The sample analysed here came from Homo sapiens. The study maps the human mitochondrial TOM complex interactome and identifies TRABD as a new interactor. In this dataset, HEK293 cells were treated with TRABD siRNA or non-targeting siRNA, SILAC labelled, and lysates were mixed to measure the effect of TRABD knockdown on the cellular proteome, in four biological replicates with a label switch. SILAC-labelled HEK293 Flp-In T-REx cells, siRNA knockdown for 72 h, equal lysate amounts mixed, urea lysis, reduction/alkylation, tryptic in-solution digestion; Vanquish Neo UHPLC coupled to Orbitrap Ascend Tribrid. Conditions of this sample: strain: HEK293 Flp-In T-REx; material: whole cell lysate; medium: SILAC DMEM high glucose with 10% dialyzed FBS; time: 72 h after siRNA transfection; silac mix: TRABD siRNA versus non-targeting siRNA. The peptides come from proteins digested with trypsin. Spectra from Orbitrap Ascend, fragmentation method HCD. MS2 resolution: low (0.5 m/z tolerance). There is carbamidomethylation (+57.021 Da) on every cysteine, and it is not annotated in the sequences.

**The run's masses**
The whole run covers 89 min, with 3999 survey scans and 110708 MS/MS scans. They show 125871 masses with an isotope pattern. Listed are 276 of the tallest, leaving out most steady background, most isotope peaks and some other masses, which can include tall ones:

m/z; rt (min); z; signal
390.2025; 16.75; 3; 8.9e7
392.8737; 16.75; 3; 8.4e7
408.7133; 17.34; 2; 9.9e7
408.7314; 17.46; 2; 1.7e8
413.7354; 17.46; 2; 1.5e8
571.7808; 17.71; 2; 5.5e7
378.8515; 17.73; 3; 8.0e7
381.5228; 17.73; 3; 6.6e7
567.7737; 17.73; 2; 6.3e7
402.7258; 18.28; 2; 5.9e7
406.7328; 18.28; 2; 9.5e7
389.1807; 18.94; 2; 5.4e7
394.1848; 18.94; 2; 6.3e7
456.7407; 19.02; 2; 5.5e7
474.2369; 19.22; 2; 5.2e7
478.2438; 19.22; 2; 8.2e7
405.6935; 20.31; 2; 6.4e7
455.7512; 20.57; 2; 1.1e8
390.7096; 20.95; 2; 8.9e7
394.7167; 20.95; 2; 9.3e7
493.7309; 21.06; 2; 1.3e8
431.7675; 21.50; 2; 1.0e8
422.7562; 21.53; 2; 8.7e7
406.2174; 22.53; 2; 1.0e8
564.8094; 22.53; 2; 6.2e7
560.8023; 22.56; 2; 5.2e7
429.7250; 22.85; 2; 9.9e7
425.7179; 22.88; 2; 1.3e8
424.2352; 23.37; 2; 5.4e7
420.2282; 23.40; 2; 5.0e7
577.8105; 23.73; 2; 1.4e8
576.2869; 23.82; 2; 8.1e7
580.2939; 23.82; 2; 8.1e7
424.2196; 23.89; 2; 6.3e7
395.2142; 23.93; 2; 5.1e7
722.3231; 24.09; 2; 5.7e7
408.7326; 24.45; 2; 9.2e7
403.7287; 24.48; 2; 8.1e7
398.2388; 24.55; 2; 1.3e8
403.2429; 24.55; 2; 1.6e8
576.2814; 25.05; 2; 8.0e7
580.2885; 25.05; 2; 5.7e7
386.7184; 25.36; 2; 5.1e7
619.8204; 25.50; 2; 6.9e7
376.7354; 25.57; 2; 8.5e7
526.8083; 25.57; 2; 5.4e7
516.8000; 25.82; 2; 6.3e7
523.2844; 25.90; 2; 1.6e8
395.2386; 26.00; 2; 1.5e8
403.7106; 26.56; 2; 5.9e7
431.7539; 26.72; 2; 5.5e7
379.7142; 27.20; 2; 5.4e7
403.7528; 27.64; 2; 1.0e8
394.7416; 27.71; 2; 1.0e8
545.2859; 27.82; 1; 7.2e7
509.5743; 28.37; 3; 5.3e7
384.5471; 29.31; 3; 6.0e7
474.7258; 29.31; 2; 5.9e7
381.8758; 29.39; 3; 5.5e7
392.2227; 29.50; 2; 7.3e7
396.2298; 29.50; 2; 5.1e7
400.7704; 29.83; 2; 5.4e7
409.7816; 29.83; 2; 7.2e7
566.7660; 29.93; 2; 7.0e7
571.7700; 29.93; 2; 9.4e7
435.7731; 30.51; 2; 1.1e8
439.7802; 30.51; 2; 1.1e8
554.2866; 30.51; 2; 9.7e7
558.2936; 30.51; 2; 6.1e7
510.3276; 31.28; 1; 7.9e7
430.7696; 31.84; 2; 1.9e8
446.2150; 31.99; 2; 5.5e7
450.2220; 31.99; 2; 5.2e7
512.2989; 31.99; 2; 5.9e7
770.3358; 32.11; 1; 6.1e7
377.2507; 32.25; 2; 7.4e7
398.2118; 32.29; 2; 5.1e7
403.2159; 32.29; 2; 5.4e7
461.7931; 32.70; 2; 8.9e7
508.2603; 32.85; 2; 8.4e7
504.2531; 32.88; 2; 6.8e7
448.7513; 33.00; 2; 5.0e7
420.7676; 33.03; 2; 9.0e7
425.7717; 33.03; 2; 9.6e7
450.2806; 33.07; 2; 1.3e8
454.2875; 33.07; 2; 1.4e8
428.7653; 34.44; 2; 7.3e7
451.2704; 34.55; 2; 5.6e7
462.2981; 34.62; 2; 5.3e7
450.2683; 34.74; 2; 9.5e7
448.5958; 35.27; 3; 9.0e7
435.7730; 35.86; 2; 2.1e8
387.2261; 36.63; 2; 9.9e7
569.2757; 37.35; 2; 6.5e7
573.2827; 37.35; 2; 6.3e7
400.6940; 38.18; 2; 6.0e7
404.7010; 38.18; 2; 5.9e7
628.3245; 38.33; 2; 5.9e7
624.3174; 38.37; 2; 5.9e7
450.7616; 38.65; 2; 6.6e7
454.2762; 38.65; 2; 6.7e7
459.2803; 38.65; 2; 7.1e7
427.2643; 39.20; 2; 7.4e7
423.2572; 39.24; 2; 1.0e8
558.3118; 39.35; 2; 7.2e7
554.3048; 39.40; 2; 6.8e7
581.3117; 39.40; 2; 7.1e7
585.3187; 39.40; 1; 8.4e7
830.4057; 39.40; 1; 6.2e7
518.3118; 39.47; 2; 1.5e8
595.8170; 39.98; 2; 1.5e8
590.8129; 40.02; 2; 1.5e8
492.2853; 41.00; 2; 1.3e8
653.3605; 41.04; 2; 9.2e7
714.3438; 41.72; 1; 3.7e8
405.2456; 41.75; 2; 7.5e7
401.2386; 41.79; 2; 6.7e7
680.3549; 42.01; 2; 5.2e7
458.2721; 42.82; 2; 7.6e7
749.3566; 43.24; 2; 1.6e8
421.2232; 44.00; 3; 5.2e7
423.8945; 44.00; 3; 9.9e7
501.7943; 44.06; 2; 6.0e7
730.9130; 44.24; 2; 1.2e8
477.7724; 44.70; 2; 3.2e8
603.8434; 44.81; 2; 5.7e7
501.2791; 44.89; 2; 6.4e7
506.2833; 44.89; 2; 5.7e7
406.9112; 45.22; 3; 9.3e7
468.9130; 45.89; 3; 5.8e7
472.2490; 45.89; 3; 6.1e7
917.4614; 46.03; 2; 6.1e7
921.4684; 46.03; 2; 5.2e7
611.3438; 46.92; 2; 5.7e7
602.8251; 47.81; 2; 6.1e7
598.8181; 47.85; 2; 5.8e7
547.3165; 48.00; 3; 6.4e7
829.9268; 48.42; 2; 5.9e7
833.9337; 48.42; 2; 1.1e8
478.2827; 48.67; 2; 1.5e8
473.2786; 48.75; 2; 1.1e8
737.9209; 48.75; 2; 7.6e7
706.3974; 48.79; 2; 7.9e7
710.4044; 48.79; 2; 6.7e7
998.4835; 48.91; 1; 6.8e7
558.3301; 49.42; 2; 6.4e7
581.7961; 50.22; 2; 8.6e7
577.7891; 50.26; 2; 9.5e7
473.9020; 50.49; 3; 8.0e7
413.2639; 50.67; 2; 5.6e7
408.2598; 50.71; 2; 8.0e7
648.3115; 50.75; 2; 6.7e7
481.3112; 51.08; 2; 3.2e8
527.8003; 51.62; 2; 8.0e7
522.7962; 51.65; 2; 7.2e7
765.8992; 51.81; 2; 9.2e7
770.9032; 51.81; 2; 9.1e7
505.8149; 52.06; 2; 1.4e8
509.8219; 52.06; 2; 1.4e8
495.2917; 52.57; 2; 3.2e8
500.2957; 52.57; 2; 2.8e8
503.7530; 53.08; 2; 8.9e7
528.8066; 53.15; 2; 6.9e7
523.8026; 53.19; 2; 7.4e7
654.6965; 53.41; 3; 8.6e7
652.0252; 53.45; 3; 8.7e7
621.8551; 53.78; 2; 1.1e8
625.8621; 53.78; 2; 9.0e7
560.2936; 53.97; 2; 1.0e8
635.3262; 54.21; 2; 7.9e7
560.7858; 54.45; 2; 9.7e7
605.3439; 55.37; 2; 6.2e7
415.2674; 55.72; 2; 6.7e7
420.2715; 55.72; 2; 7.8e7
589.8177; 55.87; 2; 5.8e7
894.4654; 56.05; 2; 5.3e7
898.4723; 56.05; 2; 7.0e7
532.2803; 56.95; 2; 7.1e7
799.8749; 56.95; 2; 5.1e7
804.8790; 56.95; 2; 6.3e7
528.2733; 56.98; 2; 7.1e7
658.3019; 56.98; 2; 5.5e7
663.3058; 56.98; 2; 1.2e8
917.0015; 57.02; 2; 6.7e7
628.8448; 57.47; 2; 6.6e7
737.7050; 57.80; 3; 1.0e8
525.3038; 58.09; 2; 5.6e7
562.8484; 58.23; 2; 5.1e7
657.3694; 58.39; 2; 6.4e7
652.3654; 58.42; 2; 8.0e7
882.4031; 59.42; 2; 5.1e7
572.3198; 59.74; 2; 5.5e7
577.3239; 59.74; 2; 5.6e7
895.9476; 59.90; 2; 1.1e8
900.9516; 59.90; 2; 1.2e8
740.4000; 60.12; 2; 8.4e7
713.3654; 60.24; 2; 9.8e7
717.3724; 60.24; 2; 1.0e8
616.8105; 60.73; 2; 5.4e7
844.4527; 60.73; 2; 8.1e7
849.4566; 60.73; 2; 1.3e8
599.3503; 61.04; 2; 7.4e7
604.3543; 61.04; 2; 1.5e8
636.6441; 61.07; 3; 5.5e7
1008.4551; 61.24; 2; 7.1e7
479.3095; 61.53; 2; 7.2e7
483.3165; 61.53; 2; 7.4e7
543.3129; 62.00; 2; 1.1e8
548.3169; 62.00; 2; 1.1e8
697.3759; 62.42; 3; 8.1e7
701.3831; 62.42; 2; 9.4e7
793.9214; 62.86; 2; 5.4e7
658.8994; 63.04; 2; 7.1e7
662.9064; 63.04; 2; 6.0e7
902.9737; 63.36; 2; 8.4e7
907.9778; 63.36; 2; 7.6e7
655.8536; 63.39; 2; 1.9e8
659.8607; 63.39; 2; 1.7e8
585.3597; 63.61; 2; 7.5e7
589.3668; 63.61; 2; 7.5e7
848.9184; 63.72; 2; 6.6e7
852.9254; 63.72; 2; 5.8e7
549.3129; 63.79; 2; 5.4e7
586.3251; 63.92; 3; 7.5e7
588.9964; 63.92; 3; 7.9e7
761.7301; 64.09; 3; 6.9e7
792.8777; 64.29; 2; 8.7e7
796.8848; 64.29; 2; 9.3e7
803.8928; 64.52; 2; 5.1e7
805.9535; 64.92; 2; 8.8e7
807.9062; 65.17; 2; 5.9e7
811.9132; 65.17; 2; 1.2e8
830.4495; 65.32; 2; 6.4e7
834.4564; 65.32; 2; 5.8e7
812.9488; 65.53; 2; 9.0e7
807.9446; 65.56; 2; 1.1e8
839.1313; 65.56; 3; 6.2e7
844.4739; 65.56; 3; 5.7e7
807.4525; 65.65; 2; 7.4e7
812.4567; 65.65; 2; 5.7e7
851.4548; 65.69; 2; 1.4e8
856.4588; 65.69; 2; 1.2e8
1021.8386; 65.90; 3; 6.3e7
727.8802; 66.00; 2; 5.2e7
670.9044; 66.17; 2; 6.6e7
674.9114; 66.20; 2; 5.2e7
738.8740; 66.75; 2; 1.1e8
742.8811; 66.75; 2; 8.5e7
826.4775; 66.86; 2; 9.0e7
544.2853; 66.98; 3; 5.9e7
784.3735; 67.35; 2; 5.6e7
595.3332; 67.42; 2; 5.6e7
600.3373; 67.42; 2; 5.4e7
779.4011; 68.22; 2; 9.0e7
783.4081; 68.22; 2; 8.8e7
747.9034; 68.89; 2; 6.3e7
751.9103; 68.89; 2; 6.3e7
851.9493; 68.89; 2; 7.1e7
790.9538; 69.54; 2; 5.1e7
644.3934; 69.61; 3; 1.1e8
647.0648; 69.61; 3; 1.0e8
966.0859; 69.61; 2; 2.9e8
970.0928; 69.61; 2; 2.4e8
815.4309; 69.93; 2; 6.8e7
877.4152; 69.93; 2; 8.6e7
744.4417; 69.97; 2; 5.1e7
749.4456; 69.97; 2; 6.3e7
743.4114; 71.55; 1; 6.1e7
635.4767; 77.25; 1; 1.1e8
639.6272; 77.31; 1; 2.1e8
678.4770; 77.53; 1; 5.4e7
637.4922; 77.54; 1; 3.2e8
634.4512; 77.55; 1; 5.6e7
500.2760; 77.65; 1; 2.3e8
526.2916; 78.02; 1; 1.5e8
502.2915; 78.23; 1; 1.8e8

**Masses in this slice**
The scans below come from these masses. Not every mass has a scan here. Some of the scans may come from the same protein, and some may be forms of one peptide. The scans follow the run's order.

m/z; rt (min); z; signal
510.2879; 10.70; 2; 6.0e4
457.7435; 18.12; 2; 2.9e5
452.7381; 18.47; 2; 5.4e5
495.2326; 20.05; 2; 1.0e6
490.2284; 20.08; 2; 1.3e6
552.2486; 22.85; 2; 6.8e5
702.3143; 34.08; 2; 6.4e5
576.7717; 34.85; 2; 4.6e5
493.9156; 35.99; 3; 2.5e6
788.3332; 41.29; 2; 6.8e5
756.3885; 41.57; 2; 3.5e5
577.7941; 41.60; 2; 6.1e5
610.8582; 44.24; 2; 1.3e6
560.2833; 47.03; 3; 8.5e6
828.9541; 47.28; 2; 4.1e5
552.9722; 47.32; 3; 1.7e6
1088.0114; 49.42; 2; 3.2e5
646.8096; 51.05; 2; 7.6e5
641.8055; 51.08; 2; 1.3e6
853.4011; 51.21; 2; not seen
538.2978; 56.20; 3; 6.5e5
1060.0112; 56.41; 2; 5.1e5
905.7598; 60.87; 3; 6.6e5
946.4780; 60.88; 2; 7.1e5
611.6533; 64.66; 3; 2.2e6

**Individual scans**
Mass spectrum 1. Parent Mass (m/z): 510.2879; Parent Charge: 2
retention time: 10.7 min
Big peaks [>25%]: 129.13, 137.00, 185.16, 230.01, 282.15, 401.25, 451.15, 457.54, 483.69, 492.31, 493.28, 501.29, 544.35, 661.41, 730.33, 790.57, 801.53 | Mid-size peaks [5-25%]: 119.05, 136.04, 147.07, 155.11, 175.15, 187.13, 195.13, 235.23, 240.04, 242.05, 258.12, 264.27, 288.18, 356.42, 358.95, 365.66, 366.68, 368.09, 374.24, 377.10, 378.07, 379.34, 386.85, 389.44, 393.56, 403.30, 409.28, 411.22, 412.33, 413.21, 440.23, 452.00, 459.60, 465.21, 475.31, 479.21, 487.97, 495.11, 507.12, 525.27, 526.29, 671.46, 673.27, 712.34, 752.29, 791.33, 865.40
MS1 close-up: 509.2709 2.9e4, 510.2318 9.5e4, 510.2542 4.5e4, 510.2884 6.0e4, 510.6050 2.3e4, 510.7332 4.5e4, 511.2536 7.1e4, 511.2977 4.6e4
Assignments:
y1-H2O+: 137.00
y1+: 155.11
b2+: 230.01
b3+: 358.95
b4+: 495.11
p-H2O++: 501.29
y4+: 525.27
y5+: 661.41
b6+: 752.29
y6+: 790.57
b7+: 865.40
Top hit: TQEK[Label:13C(6)15N(2)]EQIK[Label:13C(6)15N(2)]
Certainty: 0.99
Not ruled out: none in contention
Source protein: Keratin, type II cytoskeletal 8 (KRT8, P05787) (or a close relative)

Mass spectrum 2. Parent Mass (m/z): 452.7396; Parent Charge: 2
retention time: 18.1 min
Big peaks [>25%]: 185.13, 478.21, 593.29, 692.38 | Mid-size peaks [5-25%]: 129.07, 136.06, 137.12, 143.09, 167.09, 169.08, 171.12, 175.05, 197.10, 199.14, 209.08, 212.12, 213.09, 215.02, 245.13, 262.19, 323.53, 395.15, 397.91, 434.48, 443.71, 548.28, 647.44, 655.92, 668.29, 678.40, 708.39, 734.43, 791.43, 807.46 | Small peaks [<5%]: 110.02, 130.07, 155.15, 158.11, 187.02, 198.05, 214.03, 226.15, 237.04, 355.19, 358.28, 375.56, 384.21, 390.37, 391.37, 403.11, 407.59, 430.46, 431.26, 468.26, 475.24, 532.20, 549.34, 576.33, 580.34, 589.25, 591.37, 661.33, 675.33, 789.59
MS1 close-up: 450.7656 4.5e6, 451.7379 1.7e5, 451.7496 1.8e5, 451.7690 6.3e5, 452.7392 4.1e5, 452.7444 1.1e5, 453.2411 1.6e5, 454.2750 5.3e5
Assignments:
y1-NH3+: 158.11
y1+: 175.05
a2+: 185.13
b2+: 213.09
y2-NH3+: 245.13
y2+: 262.19
p-H2O++: 443.71
y4+: 478.21
y5-NH3+: 576.33
y5+: 593.29
y6-NH3+: 675.33
y6+: 692.38
y7+: 791.43
Top hit: IVVDSESR
Certainty: 0.99
Not ruled out: none in contention
Source protein: RNA-binding protein 26 (RBM26, Q5T8P6)

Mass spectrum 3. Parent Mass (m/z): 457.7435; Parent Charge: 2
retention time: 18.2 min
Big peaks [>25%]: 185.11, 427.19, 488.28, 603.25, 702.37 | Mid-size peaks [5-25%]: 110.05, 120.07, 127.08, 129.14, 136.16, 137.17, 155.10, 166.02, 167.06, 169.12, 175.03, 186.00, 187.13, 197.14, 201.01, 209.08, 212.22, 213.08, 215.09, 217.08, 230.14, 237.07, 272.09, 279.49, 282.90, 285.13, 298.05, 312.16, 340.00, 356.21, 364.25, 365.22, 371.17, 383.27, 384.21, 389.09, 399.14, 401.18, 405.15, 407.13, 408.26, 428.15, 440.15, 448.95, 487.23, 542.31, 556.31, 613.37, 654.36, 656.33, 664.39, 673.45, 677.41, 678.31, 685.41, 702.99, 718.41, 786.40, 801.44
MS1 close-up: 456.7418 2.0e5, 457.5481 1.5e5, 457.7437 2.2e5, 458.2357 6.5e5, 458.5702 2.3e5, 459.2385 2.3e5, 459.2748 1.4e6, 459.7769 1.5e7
Compared with scan 2, this peptide measures about 10.01 Da heavier. Recurring here: scan 2's b2+. Shifted by that mass: scan 2's y2+ to 272.09, y4+ to 488.28, y5+ to 603.25, y6+ to 702.37, y7+ to 801.44.
Assignments:
y1+ or a2+: 185.11
b2+: 213.08
y2+: 272.09
b3+: 312.16
y3+: 401.18
b4+: 427.19
b4+ isotope: 428.15
p-H2O++: 448.95
y4+: 488.28
y5+: 603.25
y6+: 702.37
y7+: 801.44
Top hit: IVVDSESR[Label:13C(6)15N(4)]
Certainty: 0.99
Not ruled out: none in contention
Source protein: RNA-binding protein 26 (RBM26, Q5T8P6)

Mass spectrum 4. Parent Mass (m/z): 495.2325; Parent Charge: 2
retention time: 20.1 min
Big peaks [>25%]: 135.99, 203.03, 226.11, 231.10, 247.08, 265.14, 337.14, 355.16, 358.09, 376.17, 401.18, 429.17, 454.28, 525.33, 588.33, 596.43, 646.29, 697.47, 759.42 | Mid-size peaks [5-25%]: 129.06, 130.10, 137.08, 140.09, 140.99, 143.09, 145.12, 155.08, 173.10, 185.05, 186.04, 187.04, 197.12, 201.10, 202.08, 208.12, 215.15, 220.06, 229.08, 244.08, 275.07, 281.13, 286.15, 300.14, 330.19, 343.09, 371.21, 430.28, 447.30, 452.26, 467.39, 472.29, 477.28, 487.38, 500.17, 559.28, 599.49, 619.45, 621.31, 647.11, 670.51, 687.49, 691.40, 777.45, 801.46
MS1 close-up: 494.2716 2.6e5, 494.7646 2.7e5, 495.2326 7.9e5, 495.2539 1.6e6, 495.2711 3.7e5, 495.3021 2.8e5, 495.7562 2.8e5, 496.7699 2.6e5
Assignments:
y1+: 185.05
a2+: 203.03
b2+: 231.10
y2-H2O+: 281.13
y6-H2O++: 371.21
y4+: 559.28
y5+: 646.29
y5+ isotope: 647.11
b6+: 691.40
y6+: 759.42
Top hit: TEISEMNR[Label:13C(6)15N(4)]
Certainty: 0.99
Not ruled out: none in contention
Source protein: Keratin, type II cytoskeletal 8 (KRT8, P05787) (or a close relative)

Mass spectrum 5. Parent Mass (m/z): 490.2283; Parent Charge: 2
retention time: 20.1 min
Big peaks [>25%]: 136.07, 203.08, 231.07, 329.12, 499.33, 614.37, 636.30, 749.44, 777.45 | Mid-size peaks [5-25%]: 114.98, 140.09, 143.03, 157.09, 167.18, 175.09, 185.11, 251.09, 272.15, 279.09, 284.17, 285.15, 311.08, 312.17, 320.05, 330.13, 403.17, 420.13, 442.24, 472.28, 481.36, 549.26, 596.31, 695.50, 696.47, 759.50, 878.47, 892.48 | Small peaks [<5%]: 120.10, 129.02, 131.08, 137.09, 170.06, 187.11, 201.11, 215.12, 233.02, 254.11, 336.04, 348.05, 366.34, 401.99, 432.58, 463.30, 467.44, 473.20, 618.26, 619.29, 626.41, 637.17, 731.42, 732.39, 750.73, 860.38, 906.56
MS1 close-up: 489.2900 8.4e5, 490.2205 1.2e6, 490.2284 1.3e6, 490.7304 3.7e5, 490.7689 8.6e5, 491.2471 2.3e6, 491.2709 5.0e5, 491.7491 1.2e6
Compared with scan 4, the neutral mass is about 10.01 Da lighter. Shared peaks include scan 4's b2+. Shifted by that mass: scan 4's y1+ to 175.09, y4+ to 549.26, y5+ to 636.30, y6+ to 749.44.
Assignments:
y1-H2O+: 157.09
y1+: 175.09
a2+: 203.08
b2+: 231.07
y2-NH3+: 272.15
y3+: 420.13
p-H2O++: 481.36
y4+: 549.26
y5-H2O+: 618.26
y5-NH3+: 619.29
y5+: 636.30
y5+ isotope: 637.17
y6-H2O+: 731.42
y6-NH3+: 732.39
y6+: 749.44
y7-H2O+: 860.38
y7+: 878.47
Top hit: TEISEMNR
Certainty: 0.99
Not ruled out: none in contention
Source protein: Keratin, type II cytoskeletal 8 (KRT8, P05787) (or a close relative)

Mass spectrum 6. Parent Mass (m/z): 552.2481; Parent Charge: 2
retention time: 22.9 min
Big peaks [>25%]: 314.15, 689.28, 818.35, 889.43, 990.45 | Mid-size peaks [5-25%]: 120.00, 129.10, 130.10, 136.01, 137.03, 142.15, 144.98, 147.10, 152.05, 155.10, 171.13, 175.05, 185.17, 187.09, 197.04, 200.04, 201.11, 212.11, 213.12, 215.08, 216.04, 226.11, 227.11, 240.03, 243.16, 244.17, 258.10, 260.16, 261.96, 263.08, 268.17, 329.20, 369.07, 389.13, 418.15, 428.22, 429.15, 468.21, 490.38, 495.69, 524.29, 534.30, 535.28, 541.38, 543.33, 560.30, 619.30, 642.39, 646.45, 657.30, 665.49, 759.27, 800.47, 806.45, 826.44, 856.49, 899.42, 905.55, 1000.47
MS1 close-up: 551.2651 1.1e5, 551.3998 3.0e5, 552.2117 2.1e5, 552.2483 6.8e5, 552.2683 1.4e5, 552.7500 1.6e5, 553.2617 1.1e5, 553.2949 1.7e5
Assignments:
y1+: 185.17
a2+: 187.09
b2-H2O+: 197.04
b2+: 215.08
a3+: 258.10
b3-H2O+: 268.17
y2+: 314.15
y3+: 429.15
y8++: 495.69
p-H2O++: 543.33
y4+: 560.30
b6-H2O+: 657.30
y5+: 689.28
y6+: 818.35
y7+: 889.43
y8+: 990.45
Top hit: LTAEEMDER[Label:13C(6)15N(4)]
Certainty: 0.99
Not ruled out: none in contention
Source protein: Ras GTPase-activating-like protein IQGAP1 (IQGAP1, P46940)

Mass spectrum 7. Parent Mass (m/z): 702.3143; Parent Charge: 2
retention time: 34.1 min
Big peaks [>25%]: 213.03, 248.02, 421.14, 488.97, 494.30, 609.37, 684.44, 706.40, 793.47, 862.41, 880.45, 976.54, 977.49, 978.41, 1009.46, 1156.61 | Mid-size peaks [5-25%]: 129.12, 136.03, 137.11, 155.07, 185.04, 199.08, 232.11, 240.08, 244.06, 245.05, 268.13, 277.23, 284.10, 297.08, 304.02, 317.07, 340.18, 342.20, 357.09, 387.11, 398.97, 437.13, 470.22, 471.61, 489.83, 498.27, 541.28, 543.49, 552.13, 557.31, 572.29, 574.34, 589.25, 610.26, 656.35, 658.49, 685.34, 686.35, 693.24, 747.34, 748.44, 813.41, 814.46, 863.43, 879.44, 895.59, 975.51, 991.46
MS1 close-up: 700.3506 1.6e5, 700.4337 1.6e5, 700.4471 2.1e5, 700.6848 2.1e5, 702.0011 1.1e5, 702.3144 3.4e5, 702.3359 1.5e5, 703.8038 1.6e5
Assignments:
y1-H2O+: 137.11
y1+: 155.07
b2+: 248.02
y2+: 268.13
y4+: 494.30
y5+: 609.37
p-H2O++: 693.24
y6+: 706.40
y7+: 793.47
y8-H2O+: 862.41
y8+: 880.45
y9-H2O+: 991.46
y9+: 1009.46
y10+: 1156.61
Top hit: SCFESSPDPELK[Label:13C(6)15N(2)]
Certainty: 0.99
Not ruled out: none in contention
Source protein: Serine/arginine repetitive matrix protein 2 (SRRM2, Q9UQ35)

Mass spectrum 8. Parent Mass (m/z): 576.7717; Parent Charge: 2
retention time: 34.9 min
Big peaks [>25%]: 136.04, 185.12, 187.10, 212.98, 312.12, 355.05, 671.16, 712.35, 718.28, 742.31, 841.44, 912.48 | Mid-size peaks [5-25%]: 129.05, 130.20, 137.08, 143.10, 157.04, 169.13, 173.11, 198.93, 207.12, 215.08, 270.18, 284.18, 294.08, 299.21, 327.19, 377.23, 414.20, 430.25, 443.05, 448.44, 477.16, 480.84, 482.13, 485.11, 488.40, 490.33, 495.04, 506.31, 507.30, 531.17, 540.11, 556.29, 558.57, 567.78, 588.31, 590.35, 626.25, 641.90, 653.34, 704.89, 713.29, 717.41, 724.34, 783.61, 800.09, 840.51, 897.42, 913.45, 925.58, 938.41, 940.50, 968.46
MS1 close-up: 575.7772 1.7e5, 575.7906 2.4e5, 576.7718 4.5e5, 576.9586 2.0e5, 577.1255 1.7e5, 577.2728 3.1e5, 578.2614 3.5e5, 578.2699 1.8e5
Assignments:
imm(Y): 136.04
y1+ or a2+: 185.12
b2+: 212.98
a3+: 284.18
b3-H2O+: 294.08
b3+: 312.12
p-H2O++: 567.78
y4+: 671.16
y5+: 742.31
y6+: 841.44
y7+: 940.50
b8+: 968.46
Top hit: DPVVAYYCR[Label:13C(6)15N(4)]
Certainty: 0.99
Not ruled out: none in contention
Source protein: Vacuolar protein sorting-associated protein VTA1 homolog (VTA1, Q9NP79)

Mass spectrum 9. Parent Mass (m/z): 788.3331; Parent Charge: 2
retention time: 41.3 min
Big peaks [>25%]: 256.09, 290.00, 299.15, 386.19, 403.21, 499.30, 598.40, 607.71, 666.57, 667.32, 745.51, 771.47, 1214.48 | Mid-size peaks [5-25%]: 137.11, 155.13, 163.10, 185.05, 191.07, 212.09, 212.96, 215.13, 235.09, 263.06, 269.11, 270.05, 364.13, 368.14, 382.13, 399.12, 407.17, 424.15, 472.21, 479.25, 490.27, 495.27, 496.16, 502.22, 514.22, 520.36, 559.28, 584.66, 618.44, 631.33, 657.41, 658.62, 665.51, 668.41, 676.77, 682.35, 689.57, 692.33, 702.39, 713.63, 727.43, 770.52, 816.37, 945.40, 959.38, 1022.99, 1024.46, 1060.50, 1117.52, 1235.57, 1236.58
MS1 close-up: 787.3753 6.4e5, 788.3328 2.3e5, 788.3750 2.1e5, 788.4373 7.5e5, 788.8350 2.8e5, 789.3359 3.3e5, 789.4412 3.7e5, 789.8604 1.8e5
Assignments:
y1+: 185.05
a2+: 235.09
y2+: 256.09
b2+: 263.06
y4+: 502.22
y10++: 559.28
y11++: 607.71
y5+ or b6+: 631.33
y12++: 657.41
y6+: 702.39
y7+: 816.37
y8+ or b9+: 945.40
y9+: 1060.50
y10+: 1117.52
y11+: 1214.48
Top hit: FDVPGDENAEMDAR[Label:13C(6)15N(4)]
Certainty: 0.99
Not ruled out: none in contention
Source protein: Ras GTPase-activating-like protein IQGAP1 (IQGAP1, P46940)

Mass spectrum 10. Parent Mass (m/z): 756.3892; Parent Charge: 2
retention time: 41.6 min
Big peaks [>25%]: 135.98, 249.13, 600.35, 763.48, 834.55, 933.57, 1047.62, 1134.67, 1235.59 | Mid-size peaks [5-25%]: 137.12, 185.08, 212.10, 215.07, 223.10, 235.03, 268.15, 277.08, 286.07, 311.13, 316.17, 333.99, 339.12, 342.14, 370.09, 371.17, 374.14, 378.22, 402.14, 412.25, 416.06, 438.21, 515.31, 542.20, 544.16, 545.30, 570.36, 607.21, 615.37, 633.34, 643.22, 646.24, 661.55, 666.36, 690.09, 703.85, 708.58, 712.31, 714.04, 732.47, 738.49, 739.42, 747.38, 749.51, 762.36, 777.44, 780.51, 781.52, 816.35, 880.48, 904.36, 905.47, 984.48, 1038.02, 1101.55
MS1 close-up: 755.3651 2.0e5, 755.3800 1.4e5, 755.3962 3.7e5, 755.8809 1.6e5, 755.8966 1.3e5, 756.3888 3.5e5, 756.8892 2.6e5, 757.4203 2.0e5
Assignments:
y1+: 185.08
a2+: 249.13
b2+: 277.08
b3+: 378.22
y6+: 600.35
b7-NH3+: 732.47
p-H2O++: 747.38
b7+: 749.51
y7+: 763.48
y8+: 834.55
y9+: 933.57
y10+: 1047.62
y11+: 1134.67
y12+: 1235.59
Top hit: YLTSNVAYGSTGIR[Label:13C(6)15N(4)]
Certainty: 0.99
Not ruled out: none in contention
Source protein: Pantothenate kinase 2, mitochondrial (PANK2, Q9BZ23) (or a close relative)

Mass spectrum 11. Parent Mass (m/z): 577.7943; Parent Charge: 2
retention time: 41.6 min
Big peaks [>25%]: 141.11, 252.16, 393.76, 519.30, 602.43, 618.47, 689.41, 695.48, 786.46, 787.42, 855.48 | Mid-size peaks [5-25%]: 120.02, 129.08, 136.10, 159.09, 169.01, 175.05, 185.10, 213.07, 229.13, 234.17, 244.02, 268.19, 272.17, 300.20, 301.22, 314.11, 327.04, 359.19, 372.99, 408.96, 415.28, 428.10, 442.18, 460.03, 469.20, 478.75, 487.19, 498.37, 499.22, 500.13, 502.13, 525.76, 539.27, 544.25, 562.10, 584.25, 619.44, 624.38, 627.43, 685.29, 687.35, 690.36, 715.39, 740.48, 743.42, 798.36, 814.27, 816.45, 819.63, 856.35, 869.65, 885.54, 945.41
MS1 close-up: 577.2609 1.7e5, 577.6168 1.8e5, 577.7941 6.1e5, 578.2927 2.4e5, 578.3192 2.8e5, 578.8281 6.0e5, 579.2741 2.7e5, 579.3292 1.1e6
Assignments:
imm(W): 159.09
y1+: 185.10
a2+: 272.17
y2+ or b2+: 300.20
b3+: 415.28
y5+: 499.22
y6+: 627.43
y7+: 740.48
y8+: 855.48
y8+ isotope: 856.35
Top hit: IWDLQAGADR[Label:13C(6)15N(4)]
Certainty: 0.90
Not ruled out: none in contention
Source protein: Coronin-7 (CORO7, P57737)

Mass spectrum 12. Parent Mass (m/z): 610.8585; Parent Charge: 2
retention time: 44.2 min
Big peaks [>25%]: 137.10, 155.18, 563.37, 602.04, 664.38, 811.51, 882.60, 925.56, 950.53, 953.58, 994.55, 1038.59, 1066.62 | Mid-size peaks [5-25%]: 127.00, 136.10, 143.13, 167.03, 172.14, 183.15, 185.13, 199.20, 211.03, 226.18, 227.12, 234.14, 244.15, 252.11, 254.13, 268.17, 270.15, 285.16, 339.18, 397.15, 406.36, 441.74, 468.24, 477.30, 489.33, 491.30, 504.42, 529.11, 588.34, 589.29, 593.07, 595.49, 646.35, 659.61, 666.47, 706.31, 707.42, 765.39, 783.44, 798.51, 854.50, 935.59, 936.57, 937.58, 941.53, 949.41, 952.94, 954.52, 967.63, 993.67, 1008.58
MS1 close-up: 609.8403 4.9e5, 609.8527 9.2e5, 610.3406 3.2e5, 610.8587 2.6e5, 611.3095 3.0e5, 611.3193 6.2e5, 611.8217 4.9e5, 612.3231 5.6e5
Assignments:
y1-H2O+: 137.10
y1+: 155.18
y2+: 268.17
y3+: 339.18
b5+: 563.37
p-H2O++: 602.04
b6-H2O+: 646.35
b6+: 664.38
a7+: 783.44
b7+: 811.51
a8+: 854.50
b8+: 882.60
b9-H2O+: 935.59
b9-NH3+: 936.57
y9+: 941.53
b9+: 953.58
b9+ isotope: 954.52
b10+: 1066.62
Top hit: R[Label:13C(6)15N(4)]IPADTFAALK[Label:13C(6)15N(2)]
Certainty: 0.99
Not ruled out: none in contention
Source protein: Ras GTPase-activating-like protein IQGAP1 (IQGAP1, P46940)

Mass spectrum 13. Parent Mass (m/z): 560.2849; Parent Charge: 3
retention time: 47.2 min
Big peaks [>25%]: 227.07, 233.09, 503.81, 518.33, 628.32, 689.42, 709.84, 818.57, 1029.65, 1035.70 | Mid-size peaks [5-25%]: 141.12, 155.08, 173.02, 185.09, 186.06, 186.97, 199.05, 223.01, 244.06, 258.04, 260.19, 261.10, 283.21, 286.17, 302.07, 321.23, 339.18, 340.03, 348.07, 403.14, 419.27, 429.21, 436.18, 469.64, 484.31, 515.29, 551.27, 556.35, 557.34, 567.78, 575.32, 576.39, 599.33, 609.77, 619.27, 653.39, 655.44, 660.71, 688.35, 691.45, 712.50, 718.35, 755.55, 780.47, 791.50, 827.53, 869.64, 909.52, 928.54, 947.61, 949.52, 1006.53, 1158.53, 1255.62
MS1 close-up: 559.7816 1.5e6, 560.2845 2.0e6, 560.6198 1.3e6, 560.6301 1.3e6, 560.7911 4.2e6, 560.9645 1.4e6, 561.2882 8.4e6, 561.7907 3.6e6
Assignments:
y1+: 155.08
a2+: 233.09
b2+: 261.10
y2+: 321.23
y3-NH3+ or y10+++: 419.27
y3+: 436.18
b8++: 484.31
y8++: 515.29
y4+: 599.33
y10++: 628.32
y11++: 709.84
y5+: 712.50
y6+: 827.53
y7+: 928.54
y8+: 1029.65
y9+: 1158.53
y10+: 1255.62
Top hit: IFYPETTDIYDR[Label:13C(6)15N(4)]K[Label:13C(6)15N(2)]
Certainty: 0.99
Not ruled out: none in contention
Source protein: Ras GTPase-activating-like protein IQGAP1 (IQGAP1, P46940)

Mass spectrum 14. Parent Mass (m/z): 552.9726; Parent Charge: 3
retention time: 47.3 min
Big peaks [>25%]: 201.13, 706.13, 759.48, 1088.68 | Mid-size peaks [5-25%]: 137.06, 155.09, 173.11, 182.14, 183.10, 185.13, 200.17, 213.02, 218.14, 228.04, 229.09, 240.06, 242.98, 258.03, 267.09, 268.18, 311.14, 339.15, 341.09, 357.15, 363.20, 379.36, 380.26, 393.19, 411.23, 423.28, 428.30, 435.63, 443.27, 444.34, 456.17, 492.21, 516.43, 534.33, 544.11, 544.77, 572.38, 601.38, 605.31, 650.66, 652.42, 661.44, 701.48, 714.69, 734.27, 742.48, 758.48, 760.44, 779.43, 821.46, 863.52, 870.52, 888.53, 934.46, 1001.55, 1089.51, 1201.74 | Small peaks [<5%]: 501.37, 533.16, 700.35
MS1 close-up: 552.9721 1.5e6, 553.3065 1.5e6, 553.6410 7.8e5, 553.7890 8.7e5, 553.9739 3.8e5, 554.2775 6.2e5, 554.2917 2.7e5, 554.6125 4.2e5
Assignments:
y1-H2O+: 137.06
y1+: 155.09
a2+: 201.13
b2+: 229.09
y2+: 268.18
b3-H2O+: 339.15
b3+: 357.15
y3-H2O+: 379.36
y3-NH3+ or y6++: 380.26
b4+: 456.17
y8++: 501.37
y4-H2O+: 516.43
y4+: 534.33
y9++: 544.77
y10++: 601.38
y12-H2O++: 706.13
y6-NH3+: 742.48
y6+: 759.48
y6+ isotope: 760.44
y13++: 779.43
y7-H2O+ or a8+: 870.52
y7+: 888.53
y8+: 1001.55
y9+: 1088.68
y9+ isotope: 1089.51
y10+: 1201.74
Top hit: VEQVLSLEPQHELK[Label:13C(6)15N(2)]
Certainty: 0.99
Not ruled out: none in contention
Source protein: Vesicle-associated membrane protein-associated protein B/C (VAPB, O95292)

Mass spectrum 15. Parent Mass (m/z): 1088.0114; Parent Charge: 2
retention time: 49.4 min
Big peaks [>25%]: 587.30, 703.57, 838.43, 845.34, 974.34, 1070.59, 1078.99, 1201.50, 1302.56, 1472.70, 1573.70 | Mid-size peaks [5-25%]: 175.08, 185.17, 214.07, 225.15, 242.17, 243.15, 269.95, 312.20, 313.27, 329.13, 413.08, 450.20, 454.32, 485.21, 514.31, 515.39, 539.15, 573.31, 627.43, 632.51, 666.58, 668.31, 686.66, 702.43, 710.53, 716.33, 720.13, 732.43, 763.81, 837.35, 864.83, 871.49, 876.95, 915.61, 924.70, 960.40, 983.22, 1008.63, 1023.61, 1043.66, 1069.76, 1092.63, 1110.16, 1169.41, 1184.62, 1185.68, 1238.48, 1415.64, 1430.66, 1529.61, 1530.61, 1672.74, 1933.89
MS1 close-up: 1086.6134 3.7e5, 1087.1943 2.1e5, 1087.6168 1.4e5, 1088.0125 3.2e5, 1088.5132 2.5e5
Assignments:
y1+: 185.17
a2+: 214.07
b2-NH3+: 225.15
b2+: 242.17
b3-NH3+: 312.20
b3+: 329.13
b5-H2O+: 485.21
y4+: 587.30
b7+: 703.57
y5+: 716.33
a8+: 732.43
y14++: 837.35
y6+: 845.34
y15-H2O++: 871.49
y7+: 974.34
b11-H2O+: 1070.59
p-H2O++: 1078.99
b12-NH3+: 1184.62
y9+: 1201.50
y10+: 1302.56
y11+: 1415.64
y12+: 1472.70
y13+: 1573.70
y14+: 1672.74
y17+: 1933.89
Top hit: QLSSSVTGLTNIEEENCQR[Label:13C(6)15N(4)]
Certainty: 0.99
Not ruled out: none in contention
Source protein: Ras GTPase-activating-like protein IQGAP1 (IQGAP1, P46940)

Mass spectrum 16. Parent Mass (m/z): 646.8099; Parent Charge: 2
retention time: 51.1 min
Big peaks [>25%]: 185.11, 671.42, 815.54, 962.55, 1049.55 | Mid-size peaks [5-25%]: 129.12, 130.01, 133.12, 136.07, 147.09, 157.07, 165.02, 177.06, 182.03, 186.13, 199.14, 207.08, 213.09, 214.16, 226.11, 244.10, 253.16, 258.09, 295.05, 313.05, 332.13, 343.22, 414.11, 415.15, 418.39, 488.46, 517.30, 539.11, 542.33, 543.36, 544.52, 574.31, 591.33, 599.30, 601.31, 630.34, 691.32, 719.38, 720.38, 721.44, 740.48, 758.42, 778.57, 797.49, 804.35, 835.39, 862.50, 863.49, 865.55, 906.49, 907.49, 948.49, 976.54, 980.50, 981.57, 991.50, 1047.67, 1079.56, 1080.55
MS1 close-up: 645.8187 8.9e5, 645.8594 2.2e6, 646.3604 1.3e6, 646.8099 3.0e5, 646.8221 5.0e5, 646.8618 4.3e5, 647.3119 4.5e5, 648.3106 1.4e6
Assignments:
y1+: 185.11
b2-H2O+: 226.11
b2+: 244.10
b3-H2O+: 313.05
y2+: 332.13
b5-H2O+: 517.30
y4+: 574.31
y5+: 671.42
a7+: 691.32
b7+: 719.38
b7+ isotope: 720.38
y6+: 758.42
y7+: 815.54
y8+: 962.55
y9+: 1049.55
a10+: 1080.55
Top hit: ENSFGSPLEFR[Label:13C(6)15N(4)]
Certainty: 0.99
Not ruled out: none in contention
Source protein: Serine/arginine repetitive matrix protein 2 (SRRM2, Q9UQ35)

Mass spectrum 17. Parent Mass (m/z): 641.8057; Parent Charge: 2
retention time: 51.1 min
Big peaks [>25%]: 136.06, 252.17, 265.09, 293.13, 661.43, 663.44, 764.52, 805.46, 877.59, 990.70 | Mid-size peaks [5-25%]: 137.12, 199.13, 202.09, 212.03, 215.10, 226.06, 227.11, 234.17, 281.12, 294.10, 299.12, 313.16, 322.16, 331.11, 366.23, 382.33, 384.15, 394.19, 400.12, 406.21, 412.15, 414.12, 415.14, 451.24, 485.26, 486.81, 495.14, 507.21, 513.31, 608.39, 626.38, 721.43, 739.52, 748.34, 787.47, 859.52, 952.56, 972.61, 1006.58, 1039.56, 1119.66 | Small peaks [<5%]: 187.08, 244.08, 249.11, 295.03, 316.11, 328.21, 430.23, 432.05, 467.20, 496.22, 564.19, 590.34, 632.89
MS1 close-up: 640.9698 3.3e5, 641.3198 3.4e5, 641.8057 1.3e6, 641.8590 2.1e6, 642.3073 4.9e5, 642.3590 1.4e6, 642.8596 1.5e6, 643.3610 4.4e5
Compared with scan 16, the neutral mass is about 10.01 Da lighter. Recurring here: that scan's b2+. Moved by the same mass: scan 16's y2+ to 322.16, y5+ to 661.43, y6+ to 748.34, y7+ to 805.46, y8+ to 952.56.
Assignments:
b2-H2O+: 226.06
b2-NH3+: 227.11
b2+: 244.08
b3-H2O+: 313.16
y2+: 322.16
b3+: 331.11
y3+: 451.24
a5+: 507.21
p-H2O++: 632.89
y5+: 661.43
y6+: 748.34
y7-H2O+: 787.47
y7+: 805.46
y8+: 952.56
y9+: 1039.56
Top hit: ENSFGSPLEFR
Certainty: 0.99
Not ruled out: none in contention
Source protein: Serine/arginine repetitive matrix protein 2 (SRRM2, Q9UQ35)

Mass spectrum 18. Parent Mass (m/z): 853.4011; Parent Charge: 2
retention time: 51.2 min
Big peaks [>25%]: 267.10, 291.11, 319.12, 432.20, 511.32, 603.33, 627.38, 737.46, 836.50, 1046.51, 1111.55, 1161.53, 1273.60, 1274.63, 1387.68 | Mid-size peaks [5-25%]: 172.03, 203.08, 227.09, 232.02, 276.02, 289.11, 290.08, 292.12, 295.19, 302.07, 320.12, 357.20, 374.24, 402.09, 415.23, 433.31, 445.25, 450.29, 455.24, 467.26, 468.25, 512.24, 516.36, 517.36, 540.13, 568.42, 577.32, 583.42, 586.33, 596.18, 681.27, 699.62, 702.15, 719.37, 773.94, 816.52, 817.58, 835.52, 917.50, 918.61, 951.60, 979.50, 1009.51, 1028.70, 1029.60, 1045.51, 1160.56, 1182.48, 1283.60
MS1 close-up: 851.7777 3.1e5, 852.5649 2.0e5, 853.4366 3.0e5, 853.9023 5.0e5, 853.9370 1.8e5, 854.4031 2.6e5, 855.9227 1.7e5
Assignments:
a2+: 267.10
b2+: 295.19
y4+: 511.32
b5-H2O+: 577.32
y6-H2O+: 719.37
y6+: 737.46
y7+: 836.50
y8+: 951.60
y9+: 1111.55
y10+: 1182.48
y11+: 1283.60
Top hit: FFQTACDVPELQDK[Label:13C(6)15N(2)]
Certainty: 0.99
Not ruled out: none in contention
Source protein: Ras GTPase-activating-like protein IQGAP1 (IQGAP1, P46940)

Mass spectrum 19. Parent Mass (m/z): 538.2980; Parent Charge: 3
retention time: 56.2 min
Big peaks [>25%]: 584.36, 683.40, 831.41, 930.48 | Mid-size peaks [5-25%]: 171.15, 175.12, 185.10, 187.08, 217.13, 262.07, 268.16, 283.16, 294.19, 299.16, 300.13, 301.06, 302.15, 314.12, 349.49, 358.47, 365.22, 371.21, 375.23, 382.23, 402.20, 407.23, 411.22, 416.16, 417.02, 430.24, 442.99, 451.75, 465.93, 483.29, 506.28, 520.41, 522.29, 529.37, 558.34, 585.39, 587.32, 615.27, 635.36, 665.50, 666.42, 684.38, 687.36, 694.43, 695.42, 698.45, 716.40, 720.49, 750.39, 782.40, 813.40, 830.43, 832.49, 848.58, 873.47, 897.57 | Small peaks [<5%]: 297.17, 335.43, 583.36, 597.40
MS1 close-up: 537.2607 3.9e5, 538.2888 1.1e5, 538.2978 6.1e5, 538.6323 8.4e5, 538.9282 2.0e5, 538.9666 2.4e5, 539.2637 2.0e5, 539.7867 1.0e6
Assignments:
y2+: 268.16
b2-NH3+: 297.17
b2+: 314.12
y3-NH3+: 365.22
b3+: 371.21
y3+: 382.23
b7++: 416.16
b8++: 465.93
y4+: 483.29
b9-H2O++: 506.28
y5+: 584.36
y5+ isotope: 585.39
a5+: 587.32
b5-H2O+: 597.40
b5+: 615.27
y6-NH3+: 666.42
y6+: 683.40
y6+ isotope: 684.38
b6-H2O+: 698.45
b6+: 716.40
y7+: 782.40
b7-H2O+: 813.40
b7+: 831.41
b7+ isotope: 832.49
y8+: 897.57
b8+: 930.48
Top hit: FR[Label:13C(6)15N(4)]GPFTDVVTTNLK[Label:13C(6)15N(2)]
Certainty: 0.99
Not ruled out: none in contention
Source protein: Vesicle-associated membrane protein-associated protein B/C (VAPB, O95292)

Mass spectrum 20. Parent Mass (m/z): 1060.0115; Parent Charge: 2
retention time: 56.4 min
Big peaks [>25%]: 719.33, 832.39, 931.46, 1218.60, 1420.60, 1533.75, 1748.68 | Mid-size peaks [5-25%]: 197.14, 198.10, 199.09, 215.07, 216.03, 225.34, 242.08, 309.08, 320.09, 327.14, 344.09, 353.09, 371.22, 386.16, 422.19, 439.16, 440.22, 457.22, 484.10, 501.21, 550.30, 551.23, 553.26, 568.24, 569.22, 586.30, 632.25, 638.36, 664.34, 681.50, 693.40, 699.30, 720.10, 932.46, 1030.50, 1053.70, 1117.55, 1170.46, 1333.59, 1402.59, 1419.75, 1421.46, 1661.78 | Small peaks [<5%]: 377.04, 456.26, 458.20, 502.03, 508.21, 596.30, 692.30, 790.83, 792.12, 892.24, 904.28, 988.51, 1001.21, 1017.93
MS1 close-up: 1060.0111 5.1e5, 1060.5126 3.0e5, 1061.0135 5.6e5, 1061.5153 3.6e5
Assignments:
a2+: 215.07
b3-H2O+: 353.09
b3+: 371.22
y3+: 386.16
b4-H2O+: 440.22
b4+: 458.20
y4-NH3+: 484.10
y4+: 501.21
y4+ isotope: 502.03
y10-H2O++: 550.30
b5-H2O+: 568.24
b5+: 586.30
y5+: 632.25
b6-H2O+: 681.50
b6+: 699.30
y6+: 719.33
y7+: 832.39
y8+: 931.46
y8+ isotope: 932.46
y9+: 1030.50
y10+: 1117.55
b11-H2O+: 1170.46
y11+: 1218.60
y12+: 1333.59
y13-H2O+: 1402.59
y13+: 1420.60
y13+ isotope: 1421.46
y14+: 1533.75
y15+: 1661.78
y16+: 1748.68
Top hit: ELQSQISDTSVVLSMDNSR[Label:13C(6)15N(4)]
Certainty: 0.99
Not ruled out: none in contention
Source protein: Keratin, type II cytoskeletal 8 (KRT8, P05787) (or a close relative)

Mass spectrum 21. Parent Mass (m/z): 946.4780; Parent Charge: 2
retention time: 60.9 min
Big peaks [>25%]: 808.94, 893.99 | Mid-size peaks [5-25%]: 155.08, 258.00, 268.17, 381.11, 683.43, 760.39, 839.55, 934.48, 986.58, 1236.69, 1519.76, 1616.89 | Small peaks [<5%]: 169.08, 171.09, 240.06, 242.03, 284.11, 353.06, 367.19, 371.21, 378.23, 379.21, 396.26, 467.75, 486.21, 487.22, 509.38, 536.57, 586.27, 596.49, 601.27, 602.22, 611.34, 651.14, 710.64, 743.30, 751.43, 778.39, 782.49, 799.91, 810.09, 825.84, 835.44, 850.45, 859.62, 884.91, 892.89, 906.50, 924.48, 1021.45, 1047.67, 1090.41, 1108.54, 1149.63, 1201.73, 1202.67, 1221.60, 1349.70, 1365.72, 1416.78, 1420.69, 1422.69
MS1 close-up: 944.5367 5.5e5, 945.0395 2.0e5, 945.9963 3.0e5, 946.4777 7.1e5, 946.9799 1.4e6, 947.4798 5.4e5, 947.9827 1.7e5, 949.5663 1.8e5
Assignments:
y1+: 155.08
y2+: 268.17
y3-H2O+: 378.23
y3+: 396.26
y4+: 509.38
y5+: 596.49
y6+: 683.43
b8+: 743.30
y14++: 760.39
y7+: 782.49
y15++: 808.94
y8+: 839.55
y16++: 859.62
y17-H2O++: 893.99
b9+: 906.50
y9+: 986.58
y10+: 1149.63
y11+: 1236.69
y12+: 1365.72
y13+: 1422.69
y14+: 1519.76
y15+: 1616.89
Top hit: SSTPPGESYFGVSSLQLK[Label:13C(6)15N(2)]
Certainty: 0.99
Not ruled out: none in contention
Source protein: Serine/arginine repetitive matrix protein 2 (SRRM2, Q9UQ35)

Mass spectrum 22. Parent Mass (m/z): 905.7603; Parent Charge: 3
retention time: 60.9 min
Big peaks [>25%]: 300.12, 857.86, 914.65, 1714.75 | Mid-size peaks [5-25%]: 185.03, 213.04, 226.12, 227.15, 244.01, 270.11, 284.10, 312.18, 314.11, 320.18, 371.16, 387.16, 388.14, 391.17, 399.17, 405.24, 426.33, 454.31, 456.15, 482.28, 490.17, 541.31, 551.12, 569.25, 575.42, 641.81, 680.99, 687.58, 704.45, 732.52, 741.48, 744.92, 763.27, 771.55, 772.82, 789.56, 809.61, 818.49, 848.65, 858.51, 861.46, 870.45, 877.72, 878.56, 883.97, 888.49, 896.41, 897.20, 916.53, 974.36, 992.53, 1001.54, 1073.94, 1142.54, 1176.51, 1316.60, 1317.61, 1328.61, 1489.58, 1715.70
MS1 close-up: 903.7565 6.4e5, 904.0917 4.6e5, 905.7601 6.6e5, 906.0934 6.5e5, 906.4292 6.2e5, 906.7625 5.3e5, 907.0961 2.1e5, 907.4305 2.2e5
Assignments:
b2+: 185.03
y2+: 226.12
y5++: 270.11
b3+: 300.12
a4+ or y7++: 371.16
b4+: 399.17
y4+: 426.33
b5+: 456.15
a6+: 541.31
b6+: 569.25
y7+: 741.48
y13++: 744.92
b8-H2O+: 771.55
y14++: 809.61
y15++: 857.86
y8-NH3+: 861.46
b9-H2O+: 870.45
y8+: 878.56
b9+: 888.49
y16++: 914.65
y18++: 992.53
b10+: 1001.54
y19++: 1073.94
y10+: 1142.54
y12+: 1328.61
y15+: 1714.75
y15+ isotope: 1715.70
Top hit: SPDVGLYGVIPECGETYHSDLAEAK[Label:13C(6)15N(2)]
Certainty: 0.99
Not ruled out: none in contention
Source protein: Ras GTPase-activating-like protein IQGAP1 (IQGAP1, P46940)

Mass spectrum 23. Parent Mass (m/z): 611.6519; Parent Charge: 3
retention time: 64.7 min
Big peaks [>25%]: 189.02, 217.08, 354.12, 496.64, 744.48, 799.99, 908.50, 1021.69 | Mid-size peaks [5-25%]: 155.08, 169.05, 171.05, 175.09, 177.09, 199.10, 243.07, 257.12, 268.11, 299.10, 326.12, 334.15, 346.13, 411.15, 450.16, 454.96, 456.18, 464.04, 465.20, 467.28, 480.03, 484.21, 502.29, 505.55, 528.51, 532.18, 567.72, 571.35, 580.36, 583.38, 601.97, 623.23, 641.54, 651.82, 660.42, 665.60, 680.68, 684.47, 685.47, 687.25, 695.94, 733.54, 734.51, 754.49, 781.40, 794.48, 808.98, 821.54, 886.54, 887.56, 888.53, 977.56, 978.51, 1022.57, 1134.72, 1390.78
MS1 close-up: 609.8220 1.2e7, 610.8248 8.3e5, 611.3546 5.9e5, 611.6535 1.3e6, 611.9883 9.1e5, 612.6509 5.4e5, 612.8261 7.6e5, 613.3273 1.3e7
Assignments:
y1+: 155.08
a2+: 189.02
b2-H2O+ or y3++: 199.10
b2+: 217.08
b3+: 346.13
y8++: 454.96
y4-NH3+: 467.28
y4+: 484.21
y14+++: 496.64
y5+: 571.35
y12++: 660.42
y6+: 684.47
y13++: 695.94
y14++: 744.48
y15-H2O++: 799.99
y15++: 808.98
y7+: 821.54
y8+: 908.50
y9+: 1021.69
y9+ isotope: 1022.57
y10+: 1134.72
y13+: 1390.78
Top hit: SEEPAGQILSHLSSELK[Label:13C(6)15N(2)]
Certainty: 0.99
Not ruled out: none in contention
Source protein: Serine/arginine repetitive matrix protein 2 (SRRM2, Q9UQ35)

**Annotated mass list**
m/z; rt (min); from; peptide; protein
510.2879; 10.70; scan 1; TQEK[Label:13C(6)15N(2)]EQIK[Label:13C(6)15N(2)]; KRT8 (or a close relative)
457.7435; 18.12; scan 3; IVVDSESR[Label:13C(6)15N(4)]; RBM26
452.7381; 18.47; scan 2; IVVDSESR; RBM26
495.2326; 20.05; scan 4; TEISEMNR[Label:13C(6)15N(4)]; KRT8 (or a close relative)
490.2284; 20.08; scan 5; TEISEMNR; KRT8 (or a close relative)
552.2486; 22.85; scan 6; LTAEEMDER[Label:13C(6)15N(4)]; IQGAP1
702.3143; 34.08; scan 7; SCFESSPDPELK[Label:13C(6)15N(2)]; SRRM2
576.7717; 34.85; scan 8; DPVVAYYCR[Label:13C(6)15N(4)]; VTA1
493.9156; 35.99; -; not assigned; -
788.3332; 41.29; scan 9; FDVPGDENAEMDAR[Label:13C(6)15N(4)]; IQGAP1
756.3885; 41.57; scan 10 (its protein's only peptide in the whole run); YLTSNVAYGSTGIR[Label:13C(6)15N(4)]; PANK2 (or a close relative) (rests on one peptide)
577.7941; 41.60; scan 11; IWDLQAGADR[Label:13C(6)15N(4)]; CORO7
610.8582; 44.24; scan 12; R[Label:13C(6)15N(4)]IPADTFAALK[Label:13C(6)15N(2)]; IQGAP1
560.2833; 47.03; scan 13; IFYPETTDIYDR[Label:13C(6)15N(4)]K[Label:13C(6)15N(2)]; IQGAP1
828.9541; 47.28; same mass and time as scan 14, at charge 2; VEQVLSLEPQHELK[Label:13C(6)15N(2)]; VAPB
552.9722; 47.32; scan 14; VEQVLSLEPQHELK[Label:13C(6)15N(2)]; VAPB
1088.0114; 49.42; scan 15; QLSSSVTGLTNIEEENCQR[Label:13C(6)15N(4)]; IQGAP1
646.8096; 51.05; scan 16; ENSFGSPLEFR[Label:13C(6)15N(4)]; SRRM2
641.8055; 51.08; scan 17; ENSFGSPLEFR; SRRM2
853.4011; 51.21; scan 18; FFQTACDVPELQDK[Label:13C(6)15N(2)]; IQGAP1
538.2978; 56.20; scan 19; FR[Label:13C(6)15N(4)]GPFTDVVTTNLK[Label:13C(6)15N(2)]; VAPB
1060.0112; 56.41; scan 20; ELQSQISDTSVVLSMDNSR[Label:13C(6)15N(4)]; KRT8 (or a close relative)
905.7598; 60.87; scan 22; SPDVGLYGVIPECGETYHSDLAEAK[Label:13C(6)15N(2)]; IQGAP1
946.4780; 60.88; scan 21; SSTPPGESYFGVSSLQLK[Label:13C(6)15N(2)]; SRRM2
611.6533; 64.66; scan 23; SEEPAGQILSHLSSELK[Label:13C(6)15N(2)]; SRRM2

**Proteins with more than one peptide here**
- Scans 1, 4, 5 and 20: 3 peptides of Keratin, type II cytoskeletal 8 (KRT8, P05787). These scans cover residues 89-96, 234-252 and 305-312 of its 483 residues. 1 of the peptides could also come from a close relative.
- Scans 6, 9, 12, 13, 15, 18 and 22: 7 peptides of Ras GTPase-activating-like protein IQGAP1 (IQGAP1, P46940). These scans cover residues 26-34, 131-143, 231-241, 478-496, 648-672, 1265-1278 and 1369-1382 of its 1657 residues.
- Scans 7, 16, 17, 21 and 23: 4 peptides of Serine/arginine repetitive matrix protein 2 (SRRM2, Q9UQ35). These scans cover residues 871-882, 1041-1058, 1245-1261 and 1324-1334 of its 2752 residues.
- Scans 14 and 19: 2 peptides of Vesicle-associated membrane protein-associated protein B/C (VAPB, O95292). These scans cover residues 4-31 of its 243 residues.